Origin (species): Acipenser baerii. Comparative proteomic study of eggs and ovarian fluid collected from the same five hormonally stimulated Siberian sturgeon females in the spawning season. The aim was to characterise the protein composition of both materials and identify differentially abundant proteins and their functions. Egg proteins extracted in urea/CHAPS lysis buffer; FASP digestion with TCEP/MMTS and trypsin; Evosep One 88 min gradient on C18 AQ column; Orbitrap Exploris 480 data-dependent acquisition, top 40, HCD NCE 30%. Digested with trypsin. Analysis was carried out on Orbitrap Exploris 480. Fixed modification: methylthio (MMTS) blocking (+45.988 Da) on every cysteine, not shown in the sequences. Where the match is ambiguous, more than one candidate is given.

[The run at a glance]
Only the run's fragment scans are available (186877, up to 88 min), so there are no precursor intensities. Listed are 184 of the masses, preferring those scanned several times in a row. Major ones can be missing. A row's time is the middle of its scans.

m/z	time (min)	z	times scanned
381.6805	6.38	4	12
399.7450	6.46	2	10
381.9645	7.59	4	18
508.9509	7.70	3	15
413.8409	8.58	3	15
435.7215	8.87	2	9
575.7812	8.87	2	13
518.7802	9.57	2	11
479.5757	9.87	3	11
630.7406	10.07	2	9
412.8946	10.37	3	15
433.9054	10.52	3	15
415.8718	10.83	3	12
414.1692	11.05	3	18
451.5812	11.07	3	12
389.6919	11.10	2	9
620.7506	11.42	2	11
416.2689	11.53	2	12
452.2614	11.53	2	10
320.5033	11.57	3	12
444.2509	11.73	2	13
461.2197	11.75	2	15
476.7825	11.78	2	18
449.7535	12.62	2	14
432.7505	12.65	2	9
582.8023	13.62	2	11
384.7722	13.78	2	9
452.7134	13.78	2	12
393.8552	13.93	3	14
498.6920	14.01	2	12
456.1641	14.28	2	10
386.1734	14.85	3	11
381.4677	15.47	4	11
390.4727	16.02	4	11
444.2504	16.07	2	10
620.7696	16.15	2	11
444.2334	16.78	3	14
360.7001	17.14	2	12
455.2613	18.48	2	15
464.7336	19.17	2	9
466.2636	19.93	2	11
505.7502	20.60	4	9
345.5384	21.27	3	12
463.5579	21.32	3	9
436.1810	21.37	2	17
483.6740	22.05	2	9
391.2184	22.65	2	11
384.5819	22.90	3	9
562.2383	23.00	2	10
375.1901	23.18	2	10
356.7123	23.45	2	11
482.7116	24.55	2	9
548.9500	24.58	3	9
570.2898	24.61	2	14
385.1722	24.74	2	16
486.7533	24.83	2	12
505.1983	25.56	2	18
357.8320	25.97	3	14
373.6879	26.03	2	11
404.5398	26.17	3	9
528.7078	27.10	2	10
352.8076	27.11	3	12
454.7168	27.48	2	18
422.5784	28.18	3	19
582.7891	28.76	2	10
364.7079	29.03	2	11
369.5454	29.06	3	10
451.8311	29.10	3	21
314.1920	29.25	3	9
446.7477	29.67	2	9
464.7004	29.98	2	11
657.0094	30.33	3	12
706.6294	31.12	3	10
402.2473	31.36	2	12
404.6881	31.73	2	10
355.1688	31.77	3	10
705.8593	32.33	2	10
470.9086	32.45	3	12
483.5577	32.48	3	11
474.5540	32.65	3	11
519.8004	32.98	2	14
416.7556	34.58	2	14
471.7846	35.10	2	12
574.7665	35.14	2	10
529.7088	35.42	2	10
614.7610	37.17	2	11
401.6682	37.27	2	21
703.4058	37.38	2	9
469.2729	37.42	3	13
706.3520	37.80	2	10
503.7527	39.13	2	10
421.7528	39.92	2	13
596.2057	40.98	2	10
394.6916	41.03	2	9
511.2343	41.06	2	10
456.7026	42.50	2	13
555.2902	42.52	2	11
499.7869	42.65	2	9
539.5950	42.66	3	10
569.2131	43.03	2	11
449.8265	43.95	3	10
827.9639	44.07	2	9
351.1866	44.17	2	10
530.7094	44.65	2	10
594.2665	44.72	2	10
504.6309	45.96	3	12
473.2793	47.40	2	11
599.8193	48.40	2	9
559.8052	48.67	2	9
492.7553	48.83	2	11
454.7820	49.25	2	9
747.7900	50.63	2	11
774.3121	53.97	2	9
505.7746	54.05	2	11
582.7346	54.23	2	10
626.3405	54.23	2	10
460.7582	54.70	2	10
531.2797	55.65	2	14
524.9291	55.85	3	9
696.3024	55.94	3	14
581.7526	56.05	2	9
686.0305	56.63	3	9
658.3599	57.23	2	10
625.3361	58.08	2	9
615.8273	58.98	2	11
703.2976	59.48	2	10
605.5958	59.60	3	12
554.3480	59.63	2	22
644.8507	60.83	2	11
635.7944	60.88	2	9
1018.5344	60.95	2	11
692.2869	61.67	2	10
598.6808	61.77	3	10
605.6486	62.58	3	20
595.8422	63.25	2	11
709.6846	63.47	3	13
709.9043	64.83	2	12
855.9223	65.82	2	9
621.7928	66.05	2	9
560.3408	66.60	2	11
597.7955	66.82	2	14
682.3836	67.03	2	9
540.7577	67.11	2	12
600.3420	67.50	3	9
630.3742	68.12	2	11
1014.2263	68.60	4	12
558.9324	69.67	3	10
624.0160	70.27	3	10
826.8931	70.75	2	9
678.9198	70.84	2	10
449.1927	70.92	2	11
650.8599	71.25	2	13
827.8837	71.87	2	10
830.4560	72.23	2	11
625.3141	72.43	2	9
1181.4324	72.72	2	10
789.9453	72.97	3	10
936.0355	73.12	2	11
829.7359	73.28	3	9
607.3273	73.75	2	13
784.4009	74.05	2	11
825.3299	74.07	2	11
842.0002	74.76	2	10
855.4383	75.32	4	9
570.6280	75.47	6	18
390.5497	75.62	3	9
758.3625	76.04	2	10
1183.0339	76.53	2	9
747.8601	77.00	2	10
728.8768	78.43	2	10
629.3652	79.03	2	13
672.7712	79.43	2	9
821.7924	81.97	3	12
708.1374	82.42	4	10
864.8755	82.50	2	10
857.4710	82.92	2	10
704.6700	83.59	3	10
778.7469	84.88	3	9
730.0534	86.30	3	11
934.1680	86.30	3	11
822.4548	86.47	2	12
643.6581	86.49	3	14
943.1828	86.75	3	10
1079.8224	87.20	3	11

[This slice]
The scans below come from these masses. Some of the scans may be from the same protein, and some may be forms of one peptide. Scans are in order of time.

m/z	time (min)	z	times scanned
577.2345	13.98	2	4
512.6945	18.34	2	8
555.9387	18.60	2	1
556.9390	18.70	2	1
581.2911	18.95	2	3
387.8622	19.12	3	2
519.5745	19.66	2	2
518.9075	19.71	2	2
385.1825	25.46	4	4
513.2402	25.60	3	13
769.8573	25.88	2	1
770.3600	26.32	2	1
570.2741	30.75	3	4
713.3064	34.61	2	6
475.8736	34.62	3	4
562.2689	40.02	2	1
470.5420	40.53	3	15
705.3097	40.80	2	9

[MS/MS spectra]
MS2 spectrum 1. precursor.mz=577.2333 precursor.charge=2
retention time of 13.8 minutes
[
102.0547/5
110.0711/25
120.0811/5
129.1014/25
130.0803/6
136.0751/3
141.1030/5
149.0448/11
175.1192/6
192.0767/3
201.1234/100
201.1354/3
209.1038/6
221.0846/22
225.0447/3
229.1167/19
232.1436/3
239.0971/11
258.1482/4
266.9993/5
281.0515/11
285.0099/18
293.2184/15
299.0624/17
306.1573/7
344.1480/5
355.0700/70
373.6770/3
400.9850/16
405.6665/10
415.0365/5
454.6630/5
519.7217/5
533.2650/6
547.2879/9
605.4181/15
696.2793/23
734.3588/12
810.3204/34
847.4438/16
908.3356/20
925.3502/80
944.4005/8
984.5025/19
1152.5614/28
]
Hits:
1. DLN[Deamidated]NCEDRK 0.99
Annotation:
E immonium: 102.0547
y1-H2O: 129.1014
a2: 201.1234
b2: 229.1167
b3: 344.1480
y6++: 405.6665
y7-NH3++: 454.6630
y8++: 519.7217
y4: 547.2879
y5: 696.2793
y6: 810.3204
y7-NH3: 908.3356
y7: 925.3502

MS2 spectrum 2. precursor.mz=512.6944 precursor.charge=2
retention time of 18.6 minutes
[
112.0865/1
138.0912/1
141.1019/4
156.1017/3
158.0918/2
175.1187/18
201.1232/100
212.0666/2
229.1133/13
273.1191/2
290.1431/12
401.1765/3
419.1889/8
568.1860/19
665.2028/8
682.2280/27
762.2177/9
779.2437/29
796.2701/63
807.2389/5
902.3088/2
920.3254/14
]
Hits:
1. DLNNCEDR 0.99
Annotation:
R-NH3 immonium: 112.0865
y1-NH3: 158.0918
y1: 175.1187
a2: 201.1232
y2-NH3: 273.1191
y2: 290.1431
y3-H2O: 401.1765
y3: 419.1889
y4: 568.1860
y5-NH3: 665.2028
y5: 682.2280
y6-NH3: 779.2437
y6: 796.2701

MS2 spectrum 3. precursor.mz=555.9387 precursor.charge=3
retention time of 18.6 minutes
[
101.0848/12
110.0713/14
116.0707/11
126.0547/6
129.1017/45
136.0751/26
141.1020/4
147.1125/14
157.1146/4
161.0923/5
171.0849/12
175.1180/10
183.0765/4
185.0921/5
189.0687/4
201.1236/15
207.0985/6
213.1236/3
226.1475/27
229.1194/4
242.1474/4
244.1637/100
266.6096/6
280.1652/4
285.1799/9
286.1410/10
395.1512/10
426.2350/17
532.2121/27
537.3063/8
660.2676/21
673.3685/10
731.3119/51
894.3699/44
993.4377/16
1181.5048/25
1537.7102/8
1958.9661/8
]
Hits:
1. KKDIGMVYAQHCAR 0.99
Annotation:
H immonium: 110.0713
b2++: 129.1017
Y immonium: 136.0751
y1: 175.1180
internal GM: 189.0687
internal DI-CO: 201.1236
internal DI: 229.1194
y4++: 266.6096
internal DIG: 286.1410
y3: 395.1512
y4: 532.2121
y5: 660.2676
b6: 673.3685
y6: 731.3119
y7: 894.3699
y8: 993.4377
y10: 1181.5048
y13: 1537.7102

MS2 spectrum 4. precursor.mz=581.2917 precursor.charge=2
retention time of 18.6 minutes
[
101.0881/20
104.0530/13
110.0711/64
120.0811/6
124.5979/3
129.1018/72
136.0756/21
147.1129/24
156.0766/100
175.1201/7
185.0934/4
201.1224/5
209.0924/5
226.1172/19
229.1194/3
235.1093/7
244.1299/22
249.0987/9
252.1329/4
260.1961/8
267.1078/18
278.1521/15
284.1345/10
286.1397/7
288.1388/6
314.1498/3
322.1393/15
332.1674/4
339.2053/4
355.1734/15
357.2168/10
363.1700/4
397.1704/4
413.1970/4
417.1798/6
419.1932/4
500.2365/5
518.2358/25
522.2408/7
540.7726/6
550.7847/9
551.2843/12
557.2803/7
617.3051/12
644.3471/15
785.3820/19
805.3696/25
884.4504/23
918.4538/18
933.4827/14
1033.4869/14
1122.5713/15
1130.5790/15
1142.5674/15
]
Hits:
1. KDIGMVYAQH 0.99
Annotation:
M immonium: 104.0530
H immonium: 110.0711
Y immonium: 136.0756
y1: 156.0766
internal DI-CO: 201.1224
b2-H2O: 226.1172
internal DI: 229.1194
internal YA: 235.1093
b2: 244.1299
y2-NH3: 267.1078
y2: 284.1345
internal DIG: 286.1397
internal GMV: 288.1388
b3-H2O: 339.2053
y3: 355.1734
b3: 357.2168
internal YAQ: 363.1700
internal DIGM: 417.1798
y4: 518.2358
y5: 617.3051
b6: 644.3471
y7: 805.3696
y8: 918.4538
y9: 1033.4869

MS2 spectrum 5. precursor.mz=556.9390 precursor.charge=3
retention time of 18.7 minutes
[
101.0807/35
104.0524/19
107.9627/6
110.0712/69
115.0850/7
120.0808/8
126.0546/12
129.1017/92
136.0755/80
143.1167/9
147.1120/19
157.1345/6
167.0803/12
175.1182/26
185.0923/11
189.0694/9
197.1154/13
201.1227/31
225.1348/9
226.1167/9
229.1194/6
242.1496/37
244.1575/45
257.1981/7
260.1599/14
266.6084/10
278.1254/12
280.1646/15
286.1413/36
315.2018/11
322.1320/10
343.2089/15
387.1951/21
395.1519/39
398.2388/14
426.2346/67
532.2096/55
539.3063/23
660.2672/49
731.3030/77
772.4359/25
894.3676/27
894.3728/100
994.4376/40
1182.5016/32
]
Hits:
1. KKDIGMVYAQHCAR selected as M+3 0.99
Annotation:
M immonium: 104.0524
H immonium: 110.0712
b2++: 129.1017
Y immonium: 136.0755
y1: 175.1182
internal GM: 189.0694
internal DI-CO: 201.1227
internal DI: 229.1194
b2: 257.1981
y4++: 266.6084
y3: 395.1519
y4: 532.2096
y5: 660.2672
y6: 731.3030
b7: 772.4359
y7: 894.3728

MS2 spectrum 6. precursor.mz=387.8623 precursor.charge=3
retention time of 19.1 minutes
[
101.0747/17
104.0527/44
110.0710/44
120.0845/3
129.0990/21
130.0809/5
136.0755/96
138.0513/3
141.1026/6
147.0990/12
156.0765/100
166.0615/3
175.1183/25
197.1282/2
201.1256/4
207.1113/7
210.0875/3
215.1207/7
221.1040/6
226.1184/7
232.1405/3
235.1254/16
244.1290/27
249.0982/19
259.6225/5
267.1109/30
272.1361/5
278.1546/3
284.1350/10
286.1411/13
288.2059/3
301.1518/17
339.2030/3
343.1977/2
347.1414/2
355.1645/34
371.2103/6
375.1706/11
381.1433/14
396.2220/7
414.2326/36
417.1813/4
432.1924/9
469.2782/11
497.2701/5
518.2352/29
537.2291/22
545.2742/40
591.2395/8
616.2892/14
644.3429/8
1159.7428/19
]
The same neutral mass as scan 4, at another charge. The peaks in common include that scan's b2, b6, y1, y2 and y4.
Hits:
1. KDIGMVYAQH 0.99
Annotation:
M immonium: 104.0527
H immonium: 110.0710
Y immonium: 136.0755
y1: 156.0765
b2-H2O: 226.1184
b2: 244.1290
y4++: 259.6225
y2-NH3: 267.1109
y2: 284.1350
internal DIG: 286.1411
b3-H2O: 339.2030
b4-H2O: 396.2220
b4: 414.2326
internal DIGM: 417.1813
y4: 518.2352
b5: 545.2742
b6: 644.3429

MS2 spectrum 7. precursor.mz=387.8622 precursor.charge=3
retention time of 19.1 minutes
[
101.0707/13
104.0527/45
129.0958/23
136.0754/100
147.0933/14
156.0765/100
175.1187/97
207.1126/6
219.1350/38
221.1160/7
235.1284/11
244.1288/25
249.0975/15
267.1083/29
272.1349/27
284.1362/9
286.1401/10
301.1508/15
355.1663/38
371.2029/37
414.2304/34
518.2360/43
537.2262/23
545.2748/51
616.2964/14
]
The same precursor as scan 6 and at about the same time. Recurring here: scan 6's b2, b4, b5, y1, y2 and y4.
Hits:
1. KDIGMVYAQH 0.99
Annotation:
Q immonium: 101.0707
M immonium: 104.0527
Y immonium: 136.0754
y1: 156.0765
b2: 244.1288
y2-NH3: 267.1083
y2: 284.1362
internal DIG: 286.1401
y3: 355.1663
b4: 414.2304
y4: 518.2360
b5: 545.2748

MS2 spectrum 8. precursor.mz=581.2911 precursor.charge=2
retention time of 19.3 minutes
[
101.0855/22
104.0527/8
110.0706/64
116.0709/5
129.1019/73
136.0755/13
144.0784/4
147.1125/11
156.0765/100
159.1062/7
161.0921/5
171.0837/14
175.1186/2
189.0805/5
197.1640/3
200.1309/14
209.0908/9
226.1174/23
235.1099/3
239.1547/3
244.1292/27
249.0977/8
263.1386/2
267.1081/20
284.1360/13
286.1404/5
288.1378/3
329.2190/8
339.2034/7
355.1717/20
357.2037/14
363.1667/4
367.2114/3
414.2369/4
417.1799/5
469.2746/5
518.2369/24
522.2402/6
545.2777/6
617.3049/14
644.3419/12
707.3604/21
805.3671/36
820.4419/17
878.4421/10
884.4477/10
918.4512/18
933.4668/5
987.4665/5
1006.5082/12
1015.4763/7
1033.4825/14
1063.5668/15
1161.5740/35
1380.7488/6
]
Same precursor as scan 4. Recurring here: that scan's y1, y2, y3, y4, y5, y7, y8 and y9.
Hits:
1. KDIGMVYAQH 0.99
Annotation:
M immonium: 104.0527
H immonium: 110.0706
Y immonium: 136.0755
y1: 156.0765
b2-H2O: 226.1174
internal YA: 235.1099
b2: 244.1292
internal VY: 263.1386
y2-NH3: 267.1081
y2: 284.1360
internal DIG: 286.1404
internal GMV: 288.1378
a3: 329.2190
b3-H2O: 339.2034
y3: 355.1717
internal YAQ: 363.1667
b4: 414.2369
internal DIGM: 417.1799
y4: 518.2369
b5: 545.2777
y5: 617.3049
b6: 644.3419
y7: 805.3671
b8: 878.4421
y8: 918.4512
b9: 1006.5082
y9-H2O: 1015.4763
y9: 1033.4825
p: 1161.5740

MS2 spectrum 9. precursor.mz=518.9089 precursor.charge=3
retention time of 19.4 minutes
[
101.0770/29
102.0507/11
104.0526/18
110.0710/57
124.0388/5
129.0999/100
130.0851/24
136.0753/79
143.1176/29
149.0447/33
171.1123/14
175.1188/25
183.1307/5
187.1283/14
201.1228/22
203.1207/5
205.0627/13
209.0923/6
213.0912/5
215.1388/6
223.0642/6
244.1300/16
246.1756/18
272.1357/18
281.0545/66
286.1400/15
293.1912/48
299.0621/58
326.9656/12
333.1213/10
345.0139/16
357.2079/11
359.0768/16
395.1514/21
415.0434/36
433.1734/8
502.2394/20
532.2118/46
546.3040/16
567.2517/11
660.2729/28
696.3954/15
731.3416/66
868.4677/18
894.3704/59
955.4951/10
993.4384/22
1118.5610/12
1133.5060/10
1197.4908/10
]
Hits:
1. KDIGM[Oxidation]VYAQHCAR selected as M+1 0.99
Annotation:
M immonium: 104.0526
H immonium: 110.0710
Y immonium: 136.0753
y1: 175.1188
b2: 244.1300
b5-H2O++: 272.1357
internal DIG: 286.1400
b3: 357.2079
y3: 395.1514
internal DIGM[Oxidation]: 433.1734
y4: 532.2118
y5: 660.2729
y7: 894.3704
y8: 993.4384
y10: 1197.4908

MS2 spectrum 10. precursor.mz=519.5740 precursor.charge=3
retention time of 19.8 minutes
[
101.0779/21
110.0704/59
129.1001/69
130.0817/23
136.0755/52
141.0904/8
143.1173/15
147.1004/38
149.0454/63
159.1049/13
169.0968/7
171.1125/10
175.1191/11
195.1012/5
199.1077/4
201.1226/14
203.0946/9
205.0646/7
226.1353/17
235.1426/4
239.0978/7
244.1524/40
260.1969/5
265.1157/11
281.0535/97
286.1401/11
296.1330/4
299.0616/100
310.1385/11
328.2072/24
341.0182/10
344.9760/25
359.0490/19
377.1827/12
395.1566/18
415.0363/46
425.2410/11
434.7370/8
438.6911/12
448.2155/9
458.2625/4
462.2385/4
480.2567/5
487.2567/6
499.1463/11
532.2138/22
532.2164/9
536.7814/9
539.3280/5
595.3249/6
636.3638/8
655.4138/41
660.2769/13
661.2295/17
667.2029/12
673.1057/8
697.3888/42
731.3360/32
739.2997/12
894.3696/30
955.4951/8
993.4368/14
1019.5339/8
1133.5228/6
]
Hits:
1. KDIGM[Oxidation]VYAQHCAR selected as M+3 0.65
Annotation:
H immonium: 110.0704
Y immonium: 136.0755
y1: 175.1191
b4-NH3++: 199.1077
y3: 395.1566
y4: 532.2138
y5: 660.2769
y7: 894.3696
y8: 993.4368

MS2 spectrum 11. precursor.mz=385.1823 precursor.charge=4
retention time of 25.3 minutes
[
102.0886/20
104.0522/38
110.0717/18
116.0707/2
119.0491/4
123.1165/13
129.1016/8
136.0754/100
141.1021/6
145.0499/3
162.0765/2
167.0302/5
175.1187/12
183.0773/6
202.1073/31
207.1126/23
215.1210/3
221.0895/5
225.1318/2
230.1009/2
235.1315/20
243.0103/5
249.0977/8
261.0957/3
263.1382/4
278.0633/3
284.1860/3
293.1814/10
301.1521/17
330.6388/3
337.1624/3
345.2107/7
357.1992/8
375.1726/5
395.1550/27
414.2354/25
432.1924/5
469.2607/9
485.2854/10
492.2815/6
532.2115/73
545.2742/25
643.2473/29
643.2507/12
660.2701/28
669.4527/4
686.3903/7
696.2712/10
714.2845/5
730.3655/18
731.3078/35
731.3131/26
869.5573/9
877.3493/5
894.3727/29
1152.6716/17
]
Relative to scan 3, the neutral mass is about 128.09 Da lighter. Shared peaks include scan 3's y1, y3, y4, y5, y6 and y7. Shifted by that mass: that scan's b6 to 545.2742 (b5 here).
Hits:
1. KDIGMVYAQHCAR 0.99
Annotation:
M immonium: 104.0522
H immonium: 110.0717
Y immonium: 136.0754
y1: 175.1187
internal VY: 263.1382
y5++: 330.6388
internal AQH: 337.1624
y3: 395.1550
b4: 414.2354
y4: 532.2115
b5: 545.2742
y5-NH3: 643.2473
y5: 660.2701
y6-NH3: 714.2845
y6: 731.3078
y7-NH3: 877.3493
y7: 894.3727

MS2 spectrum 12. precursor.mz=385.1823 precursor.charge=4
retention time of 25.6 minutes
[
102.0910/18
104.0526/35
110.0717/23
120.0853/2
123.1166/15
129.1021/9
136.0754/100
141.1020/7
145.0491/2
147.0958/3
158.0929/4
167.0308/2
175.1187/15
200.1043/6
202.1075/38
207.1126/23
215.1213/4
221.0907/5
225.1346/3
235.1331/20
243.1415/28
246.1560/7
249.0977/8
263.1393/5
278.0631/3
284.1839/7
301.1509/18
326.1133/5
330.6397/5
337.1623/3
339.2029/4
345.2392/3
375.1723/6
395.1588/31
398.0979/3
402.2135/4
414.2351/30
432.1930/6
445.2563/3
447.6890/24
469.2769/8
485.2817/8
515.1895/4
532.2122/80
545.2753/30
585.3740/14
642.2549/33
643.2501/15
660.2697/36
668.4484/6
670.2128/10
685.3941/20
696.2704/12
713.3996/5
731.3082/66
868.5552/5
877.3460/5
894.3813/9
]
Same precursor as scan 11 and at about the same time. The peaks in common include scan 11's b4, b5, y1, y4, y5, y5++ and y6.
Hits:
1. KDIGMVYAQHCAR 0.99
Annotation:
M immonium: 104.0526
H immonium: 110.0717
Y immonium: 136.0754
y1-NH3: 158.0929
y1: 175.1187
internal AQ: 200.1043
y2: 246.1560
internal VY: 263.1393
y5++: 330.6397
internal AQH: 337.1623
b3-H2O: 339.2029
b4: 414.2351
y7++: 447.6890
y4-NH3: 515.1895
y4: 532.2122
b5: 545.2753
y5-NH3: 643.2501
y5: 660.2697
y6: 731.3082
y7-NH3: 877.3460

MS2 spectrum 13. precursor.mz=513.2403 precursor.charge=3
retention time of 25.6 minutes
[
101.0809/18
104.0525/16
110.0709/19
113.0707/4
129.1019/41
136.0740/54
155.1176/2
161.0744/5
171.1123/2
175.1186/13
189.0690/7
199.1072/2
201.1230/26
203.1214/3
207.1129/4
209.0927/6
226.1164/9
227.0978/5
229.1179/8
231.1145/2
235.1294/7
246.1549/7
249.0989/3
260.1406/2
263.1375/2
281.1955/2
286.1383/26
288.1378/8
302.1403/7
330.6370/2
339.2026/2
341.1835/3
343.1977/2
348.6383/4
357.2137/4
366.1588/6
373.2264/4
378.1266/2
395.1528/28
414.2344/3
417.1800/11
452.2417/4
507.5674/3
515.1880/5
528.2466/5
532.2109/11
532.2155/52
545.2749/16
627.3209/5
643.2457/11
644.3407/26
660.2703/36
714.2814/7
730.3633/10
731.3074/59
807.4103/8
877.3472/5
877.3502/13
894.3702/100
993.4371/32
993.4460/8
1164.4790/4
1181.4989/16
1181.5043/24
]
Same neutral mass as scan 11, in a different charge state and at about the same time. Recurring here: that scan's b5, y1, y3, y4, y5, y5++, y6 and y7.
Hits:
1. KDIGMVYAQHCAR 0.99
Annotation:
M immonium: 104.0525
H immonium: 110.0709
Y immonium: 136.0740
internal GM-CO: 161.0744
internal IG: 171.1123
y1: 175.1186
internal GM: 189.0690
b4-NH3++: 199.1072
internal DI-CO: 201.1230
internal MV-CO: 203.1214
b2-H2O: 226.1164
internal DI: 229.1179
internal MV: 231.1145
y2: 246.1549
internal VY: 263.1375
internal DIG: 286.1383
internal GMV: 288.1378
y5++: 330.6370
b3-H2O: 339.2026
b3: 357.2137
y6++: 366.1588
y3-NH3: 378.1266
y3: 395.1528
b4: 414.2344
internal DIGM: 417.1800
p-NH3+++: 507.5674
y4-NH3: 515.1880
b5-NH3: 528.2466
y4: 532.2109
b5: 545.2749
b6-NH3: 627.3209
y5-NH3: 643.2457
b6: 644.3407
y5: 660.2703
y6-NH3: 714.2814
y6: 731.3074
b7: 807.4103
y7-NH3: 877.3472
y7: 894.3702
y8: 993.4371
y10-NH3: 1164.4790
y10: 1181.4989

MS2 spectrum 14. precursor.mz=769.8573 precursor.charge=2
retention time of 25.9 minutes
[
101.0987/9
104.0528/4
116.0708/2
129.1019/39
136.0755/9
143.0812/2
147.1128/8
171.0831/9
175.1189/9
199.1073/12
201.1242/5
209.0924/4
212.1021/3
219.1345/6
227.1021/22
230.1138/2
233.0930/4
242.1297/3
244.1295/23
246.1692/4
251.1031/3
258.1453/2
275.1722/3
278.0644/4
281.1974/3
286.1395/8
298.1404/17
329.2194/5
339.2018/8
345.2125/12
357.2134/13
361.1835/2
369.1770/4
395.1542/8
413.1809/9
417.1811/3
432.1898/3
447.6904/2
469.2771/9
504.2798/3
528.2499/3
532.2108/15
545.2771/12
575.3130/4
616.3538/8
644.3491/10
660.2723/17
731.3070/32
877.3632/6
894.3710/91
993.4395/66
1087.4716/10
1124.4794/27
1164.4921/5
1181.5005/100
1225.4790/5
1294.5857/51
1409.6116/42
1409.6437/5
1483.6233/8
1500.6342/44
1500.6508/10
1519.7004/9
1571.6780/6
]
Hits:
1. KDIGMVYAQHCAR selected as M+1 0.99
Annotation:
M immonium: 104.0528
Y immonium: 136.0755
y1: 175.1189
b2-NH3: 227.1021
b2: 244.1295
internal DIG: 286.1395
a3: 329.2194
b3-H2O: 339.2018
b3: 357.2134
y3: 395.1542
internal DIGM: 417.1811
y7++: 447.6904
b5-NH3: 528.2499
y4: 532.2108
b5: 545.2771
b6: 644.3491
y5: 660.2723
y6: 731.3070
y7: 894.3710
y8: 993.4395
y9: 1124.4794
y10: 1181.5005
y11: 1294.5857
y12: 1409.6116

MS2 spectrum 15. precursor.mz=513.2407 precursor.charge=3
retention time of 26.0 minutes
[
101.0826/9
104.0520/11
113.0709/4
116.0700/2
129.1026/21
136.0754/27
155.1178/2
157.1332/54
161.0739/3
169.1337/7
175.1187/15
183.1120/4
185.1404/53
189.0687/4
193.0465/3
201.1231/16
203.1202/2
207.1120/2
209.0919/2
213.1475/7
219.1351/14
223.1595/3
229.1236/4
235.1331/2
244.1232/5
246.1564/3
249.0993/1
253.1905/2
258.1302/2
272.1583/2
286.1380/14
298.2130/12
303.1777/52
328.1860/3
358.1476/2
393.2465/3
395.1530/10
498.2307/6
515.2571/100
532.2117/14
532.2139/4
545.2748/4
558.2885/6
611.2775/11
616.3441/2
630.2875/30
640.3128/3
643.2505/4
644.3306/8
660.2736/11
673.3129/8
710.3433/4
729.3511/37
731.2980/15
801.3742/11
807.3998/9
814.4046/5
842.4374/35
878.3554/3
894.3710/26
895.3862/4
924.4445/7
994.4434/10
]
The same neutral mass as scan 11, at another charge. Recurring here: scan 11's b5, y1, y3, y4, y5 and y7.
Hits:
1. KDIGMVYAQHCAR 0.99
Annotation:
M immonium: 104.0520
Y immonium: 136.0754
y1: 175.1187
y2: 246.1564
y3: 395.1530
y4: 532.2117
b5: 545.2748
y5: 660.2736
b7: 807.3998
y7: 894.3710

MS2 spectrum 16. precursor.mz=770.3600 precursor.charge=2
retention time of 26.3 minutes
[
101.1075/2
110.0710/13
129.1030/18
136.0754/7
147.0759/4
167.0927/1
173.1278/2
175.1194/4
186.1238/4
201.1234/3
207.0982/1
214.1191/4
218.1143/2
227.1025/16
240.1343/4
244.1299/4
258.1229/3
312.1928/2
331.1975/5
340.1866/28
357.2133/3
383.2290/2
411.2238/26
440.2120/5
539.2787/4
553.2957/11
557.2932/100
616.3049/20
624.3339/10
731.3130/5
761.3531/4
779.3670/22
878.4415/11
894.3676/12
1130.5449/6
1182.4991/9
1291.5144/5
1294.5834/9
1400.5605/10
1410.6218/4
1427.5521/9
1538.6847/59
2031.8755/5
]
Hits:
1. KDIGMVYAQHCAR selected as M+2 0.99
Annotation:
a1: 101.1075
H immonium: 110.0710
Y immonium: 136.0754
y1: 175.1194
b2-NH3: 227.1025
b2: 244.1299
b3-NH3: 340.1866
b3: 357.2133
y6: 731.3130
b8: 878.4415
y7: 894.3676
y11: 1294.5834

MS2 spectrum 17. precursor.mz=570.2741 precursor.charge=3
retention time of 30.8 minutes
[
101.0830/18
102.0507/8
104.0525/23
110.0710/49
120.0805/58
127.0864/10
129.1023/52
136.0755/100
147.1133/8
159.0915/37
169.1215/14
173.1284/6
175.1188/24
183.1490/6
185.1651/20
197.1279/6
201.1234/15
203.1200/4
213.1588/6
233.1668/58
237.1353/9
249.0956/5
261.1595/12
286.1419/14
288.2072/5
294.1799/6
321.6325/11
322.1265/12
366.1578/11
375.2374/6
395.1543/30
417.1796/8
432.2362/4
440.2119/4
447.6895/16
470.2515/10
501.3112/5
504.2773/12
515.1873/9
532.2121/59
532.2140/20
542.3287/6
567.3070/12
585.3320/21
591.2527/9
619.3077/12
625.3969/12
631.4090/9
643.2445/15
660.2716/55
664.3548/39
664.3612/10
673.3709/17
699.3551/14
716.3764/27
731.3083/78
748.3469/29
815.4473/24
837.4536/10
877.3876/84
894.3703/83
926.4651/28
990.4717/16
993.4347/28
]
Compared with scan 3, the neutral mass is about 43.01 Da heavier. Shared peaks include scan 3's y1, y3, y4, y5, y6, y7 and y8. Moved by the same mass: that scan's b6 to 716.3764.
Hits:
1. KK[Carbamyl]DIGMVYAQHCAR 0.80
2. K[Carbamyl]KDIGMVYAQHCAR 0.05
Positional isomers that this scan does not fully resolve.
Annotation for the leading candidate:
M immonium: 104.0525
H immonium: 110.0710
Y immonium: 136.0755
y1: 175.1188
internal DIG: 286.1419
y5-NH3++: 322.1265
y6++: 366.1578
y3: 395.1543
internal DIGM: 417.1796
y7++: 447.6895
y4-NH3: 515.1873
y4: 532.2121
b5: 585.3320
y10++: 591.2527
y5-NH3: 643.2445
y5: 660.2716
b6-NH3: 699.3551
b6: 716.3764
y6: 731.3083
b7: 815.4473
y7: 894.3703
y8: 993.4347

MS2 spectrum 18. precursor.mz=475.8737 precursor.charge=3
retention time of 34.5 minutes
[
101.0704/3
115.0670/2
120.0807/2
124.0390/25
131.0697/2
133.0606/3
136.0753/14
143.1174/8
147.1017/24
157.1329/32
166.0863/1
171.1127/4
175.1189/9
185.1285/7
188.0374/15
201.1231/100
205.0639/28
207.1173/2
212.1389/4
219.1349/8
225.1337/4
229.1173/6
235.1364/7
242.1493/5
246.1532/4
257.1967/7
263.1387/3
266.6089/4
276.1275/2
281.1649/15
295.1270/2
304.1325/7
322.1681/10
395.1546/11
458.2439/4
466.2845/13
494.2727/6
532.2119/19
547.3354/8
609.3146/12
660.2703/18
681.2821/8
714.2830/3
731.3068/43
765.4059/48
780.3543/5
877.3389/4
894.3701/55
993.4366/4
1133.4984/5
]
Compared with scan 13, this peptide measures about 112.10 Da lighter. Shared peaks include that scan's y1, y2, y3, y4, y5, y6, y7 and y8.
Hits:
1. DIGM[Oxidation]VYAQHCAR 0.99
Annotation:
Q immonium: 101.0704
y2-NH3++: 115.0670
Y immonium: 136.0753
internal IG-CO: 143.1174
internal IG: 171.1127
y1: 175.1189
a2: 201.1231
internal GM[Oxidation]: 205.0639
b2: 229.1173
y2: 246.1532
internal VY: 263.1387
y4++: 266.6089
internal GM[Oxidation]V: 304.1325
y3: 395.1546
y4: 532.2119
y5: 660.2703
y6-NH3: 714.2830
y6: 731.3068
y7-NH3: 877.3389
y7: 894.3701
y8: 993.4366
y10-CH4SO: 1133.4984

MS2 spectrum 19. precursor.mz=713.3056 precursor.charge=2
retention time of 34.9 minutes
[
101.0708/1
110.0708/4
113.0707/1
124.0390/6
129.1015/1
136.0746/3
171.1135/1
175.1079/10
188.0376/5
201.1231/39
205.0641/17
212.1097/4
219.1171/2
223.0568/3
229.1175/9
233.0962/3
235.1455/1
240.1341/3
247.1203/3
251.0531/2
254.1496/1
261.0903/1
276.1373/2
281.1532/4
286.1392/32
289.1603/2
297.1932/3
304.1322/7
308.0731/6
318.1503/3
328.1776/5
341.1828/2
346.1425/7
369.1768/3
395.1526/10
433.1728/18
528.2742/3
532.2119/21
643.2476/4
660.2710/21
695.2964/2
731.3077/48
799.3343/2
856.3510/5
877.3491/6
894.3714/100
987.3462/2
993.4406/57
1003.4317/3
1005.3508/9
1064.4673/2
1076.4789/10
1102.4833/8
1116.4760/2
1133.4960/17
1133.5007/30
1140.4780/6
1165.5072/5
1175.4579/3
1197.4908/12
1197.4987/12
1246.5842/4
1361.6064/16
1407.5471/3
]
Same neutral mass as scan 18, at another charge and at about the same time. Recurring here: that scan's b2, y3, y4, y5, y6, y7 and y8.
Hits:
1. DIGM[Oxidation]VYAQHCAR 0.99
Annotation:
Q immonium: 101.0708
H immonium: 110.0708
Y immonium: 136.0746
internal IG: 171.1135
a2: 201.1231
internal GM[Oxidation]: 205.0641
b2: 229.1175
b3: 286.1392
internal GM[Oxidation]V: 304.1322
internal IGM[Oxidation]: 318.1503
b4-CH4SO: 369.1768
y3: 395.1526
b4: 433.1728
y4: 532.2119
y5-NH3: 643.2476
y5: 660.2710
y6: 731.3077
y7-NH3: 877.3491
y7: 894.3714
y8: 993.4406
y9-CH4SO: 1076.4789
y10-CH4SO: 1133.4960
y9: 1140.4780
y10: 1197.4987
y11-CH4SO: 1246.5842

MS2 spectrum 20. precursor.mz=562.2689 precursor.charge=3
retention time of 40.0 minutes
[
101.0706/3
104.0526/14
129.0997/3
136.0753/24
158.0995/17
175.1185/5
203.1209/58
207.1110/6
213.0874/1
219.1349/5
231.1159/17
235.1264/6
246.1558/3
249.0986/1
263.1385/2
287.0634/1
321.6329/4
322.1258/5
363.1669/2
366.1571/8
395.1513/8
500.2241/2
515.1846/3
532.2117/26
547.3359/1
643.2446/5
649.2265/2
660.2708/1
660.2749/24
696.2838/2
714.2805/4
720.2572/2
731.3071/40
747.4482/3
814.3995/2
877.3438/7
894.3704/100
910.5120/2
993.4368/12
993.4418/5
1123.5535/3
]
Hits:
1. KKDIGM[Oxidation]VYAQHCAR selected as M+3 0.90
Annotation:
Q immonium: 101.0706
M immonium: 104.0526
b2++: 129.0997
Y immonium: 136.0753
y1: 175.1185
y2: 246.1558
internal VY: 263.1385
internal HC: 287.0634
y5-NH3++: 322.1258
internal YAQ: 363.1669
y6++: 366.1571
y3: 395.1513
internal YAQH: 500.2241
y4-NH3: 515.1846
y4: 532.2117
y5-NH3: 643.2446
y5: 660.2708
y6-NH3: 714.2805
y6: 731.3071
y7-NH3: 877.3438
y7: 894.3704
y8: 993.4368

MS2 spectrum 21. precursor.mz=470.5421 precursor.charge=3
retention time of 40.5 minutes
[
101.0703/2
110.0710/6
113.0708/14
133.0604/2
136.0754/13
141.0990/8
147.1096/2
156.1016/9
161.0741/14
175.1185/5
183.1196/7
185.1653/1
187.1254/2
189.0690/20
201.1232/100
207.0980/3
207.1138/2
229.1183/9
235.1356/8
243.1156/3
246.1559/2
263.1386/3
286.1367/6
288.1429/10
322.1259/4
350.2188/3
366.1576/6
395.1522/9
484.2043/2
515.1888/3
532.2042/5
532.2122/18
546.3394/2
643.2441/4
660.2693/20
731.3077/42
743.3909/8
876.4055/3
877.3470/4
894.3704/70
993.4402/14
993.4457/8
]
Compared with scan 19, the neutral mass is about 15.99 Da lighter. Recurring here: that scan's b2, b3, y3, y4, y5, y6, y7 and y8.
Hits:
1. DIGMVYAQHCAR 0.99
Annotation:
Q immonium: 101.0703
H immonium: 110.0710
Y immonium: 136.0754
internal GM-CO: 161.0741
y1: 175.1185
internal GM: 189.0690
a2: 201.1232
b2: 229.1183
y2: 246.1559
internal VY: 263.1386
b3: 286.1367
y5-NH3++: 322.1259
y6++: 366.1576
y3: 395.1522
y4-NH3: 515.1888
y4: 532.2122
y5-NH3: 643.2441
y5: 660.2693
y6: 731.3077
y7-NH3: 877.3470
y7: 894.3704
y8: 993.4402

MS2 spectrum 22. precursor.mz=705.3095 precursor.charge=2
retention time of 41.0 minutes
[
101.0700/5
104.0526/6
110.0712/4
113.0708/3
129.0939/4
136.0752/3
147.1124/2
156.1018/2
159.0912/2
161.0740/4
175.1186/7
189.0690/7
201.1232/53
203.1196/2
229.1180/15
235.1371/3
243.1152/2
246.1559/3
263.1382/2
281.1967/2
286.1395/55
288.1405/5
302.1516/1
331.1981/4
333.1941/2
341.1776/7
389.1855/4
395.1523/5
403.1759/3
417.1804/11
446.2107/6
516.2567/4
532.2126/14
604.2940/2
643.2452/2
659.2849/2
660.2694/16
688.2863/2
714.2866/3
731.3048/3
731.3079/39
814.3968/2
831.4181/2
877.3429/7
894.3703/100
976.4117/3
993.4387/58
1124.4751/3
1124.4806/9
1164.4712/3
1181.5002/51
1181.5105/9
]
Same neutral mass as scan 21, in a different charge state. Shared peaks include that scan's y1, y2, y3, y4, y5, y6, y7 and y8.
Hits:
1. DIGMVYAQHCAR 0.99
Annotation:
Q immonium: 101.0700
M immonium: 104.0526
H immonium: 110.0712
Y immonium: 136.0752
internal GM-CO: 161.0740
y1: 175.1186
internal GM: 189.0690
a2: 201.1232
b2: 229.1180
y2: 246.1559
internal VY: 263.1382
b3: 286.1395
internal IGM: 302.1516
a4: 389.1855
y3: 395.1523
b4: 417.1804
y4: 532.2126
y5-NH3: 643.2452
y5: 660.2694
y6-NH3: 714.2866
y6: 731.3079
y7-NH3: 877.3429
y7: 894.3703
y8-NH3: 976.4117
y8: 993.4387
y9: 1124.4806
b10: 1164.4712
y10: 1181.5002

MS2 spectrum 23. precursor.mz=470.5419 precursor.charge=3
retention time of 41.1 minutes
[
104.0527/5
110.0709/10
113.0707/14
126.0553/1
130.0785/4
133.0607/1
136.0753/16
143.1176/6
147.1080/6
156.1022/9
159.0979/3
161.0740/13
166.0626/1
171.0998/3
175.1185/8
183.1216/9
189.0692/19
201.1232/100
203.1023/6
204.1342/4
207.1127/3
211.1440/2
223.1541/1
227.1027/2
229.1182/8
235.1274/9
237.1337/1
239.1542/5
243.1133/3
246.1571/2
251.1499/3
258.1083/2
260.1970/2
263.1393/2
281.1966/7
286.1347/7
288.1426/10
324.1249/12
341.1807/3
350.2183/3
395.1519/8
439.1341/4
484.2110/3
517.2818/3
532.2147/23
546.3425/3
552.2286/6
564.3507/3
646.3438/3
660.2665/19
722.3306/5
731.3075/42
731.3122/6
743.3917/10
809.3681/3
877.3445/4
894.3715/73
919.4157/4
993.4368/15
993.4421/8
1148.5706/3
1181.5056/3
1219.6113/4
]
Same neutral mass as scan 22, in a different charge state and at about the same time. Shared peaks include scan 22's y2, y3, y4, y5, y6, y7, y8 and y10.
Hits:
1. DIGMVYAQHCAR 0.99
Annotation:
M immonium: 104.0527
H immonium: 110.0709
Y immonium: 136.0753
internal GM-CO: 161.0740
y1: 175.1185
internal GM: 189.0692
a2: 201.1232
b2: 229.1182
y2: 246.1571
internal VY: 263.1393
b3: 286.1347
y3: 395.1519
y4: 532.2147
y5: 660.2665
y6: 731.3075
y7-NH3: 877.3445
y7: 894.3715
y8: 993.4368
y10: 1181.5056

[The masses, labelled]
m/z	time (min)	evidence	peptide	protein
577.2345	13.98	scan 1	DLN[Deamidated]NCEDRK	Vitellogenin (A0A662YPP2)
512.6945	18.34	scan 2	DLNNCEDR	Vitellogenin (A0A662YPP2)
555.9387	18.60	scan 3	KKDIGMVYAQHCAR	Vitellogenin (A0A662YPP2)
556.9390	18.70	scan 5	KKDIGMVYAQHCAR selected as M+3	Vitellogenin (A0A662YPP2)
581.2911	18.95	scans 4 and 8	KDIGMVYAQH	Vitellogenin (A0A662YPP2)
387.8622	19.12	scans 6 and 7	KDIGMVYAQH	Vitellogenin (A0A662YPP2)
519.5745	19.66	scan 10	KDIGM[Oxidation]VYAQHCAR selected as M+3 (uncertain)	Vitellogenin (A0A662YPP2), if the peptide is right
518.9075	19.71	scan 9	KDIGM[Oxidation]VYAQHCAR selected as M+1	Vitellogenin (A0A662YPP2)
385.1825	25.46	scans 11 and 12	KDIGMVYAQHCAR	Vitellogenin (A0A662YPP2)
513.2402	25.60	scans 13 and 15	KDIGMVYAQHCAR	Vitellogenin (A0A662YPP2)
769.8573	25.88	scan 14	KDIGMVYAQHCAR selected as M+1	Vitellogenin (A0A662YPP2)
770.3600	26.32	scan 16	KDIGMVYAQHCAR selected as M+2	Vitellogenin (A0A662YPP2)
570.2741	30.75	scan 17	KK[Carbamyl]DIGMVYAQHCAR (site uncertain)	Vitellogenin (A0A662YPP2)
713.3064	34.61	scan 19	DIGM[Oxidation]VYAQHCAR	Vitellogenin (A0A662YPP2)
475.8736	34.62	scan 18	DIGM[Oxidation]VYAQHCAR	Vitellogenin (A0A662YPP2)
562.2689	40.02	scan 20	KKDIGM[Oxidation]VYAQHCAR selected as M+3	Vitellogenin (A0A662YPP2)
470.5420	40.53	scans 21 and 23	DIGMVYAQHCAR	Vitellogenin (A0A662YPP2)
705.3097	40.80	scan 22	DIGMVYAQHCAR	Vitellogenin (A0A662YPP2)

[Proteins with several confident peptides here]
- Scans 1, 2, 3, 4, 5, 6, 7, 8, 9, 11, 12, 13, 14, 15, 16, 17, 18, 19, 20, 21, 22 and 23: 6 peptides of Vitellogenin (EOD39_12989, A0A662YPP2, Acipenser ruthenus). These scans cover residues 180-202 of its 1635 residues. Scan 10 may belong here too.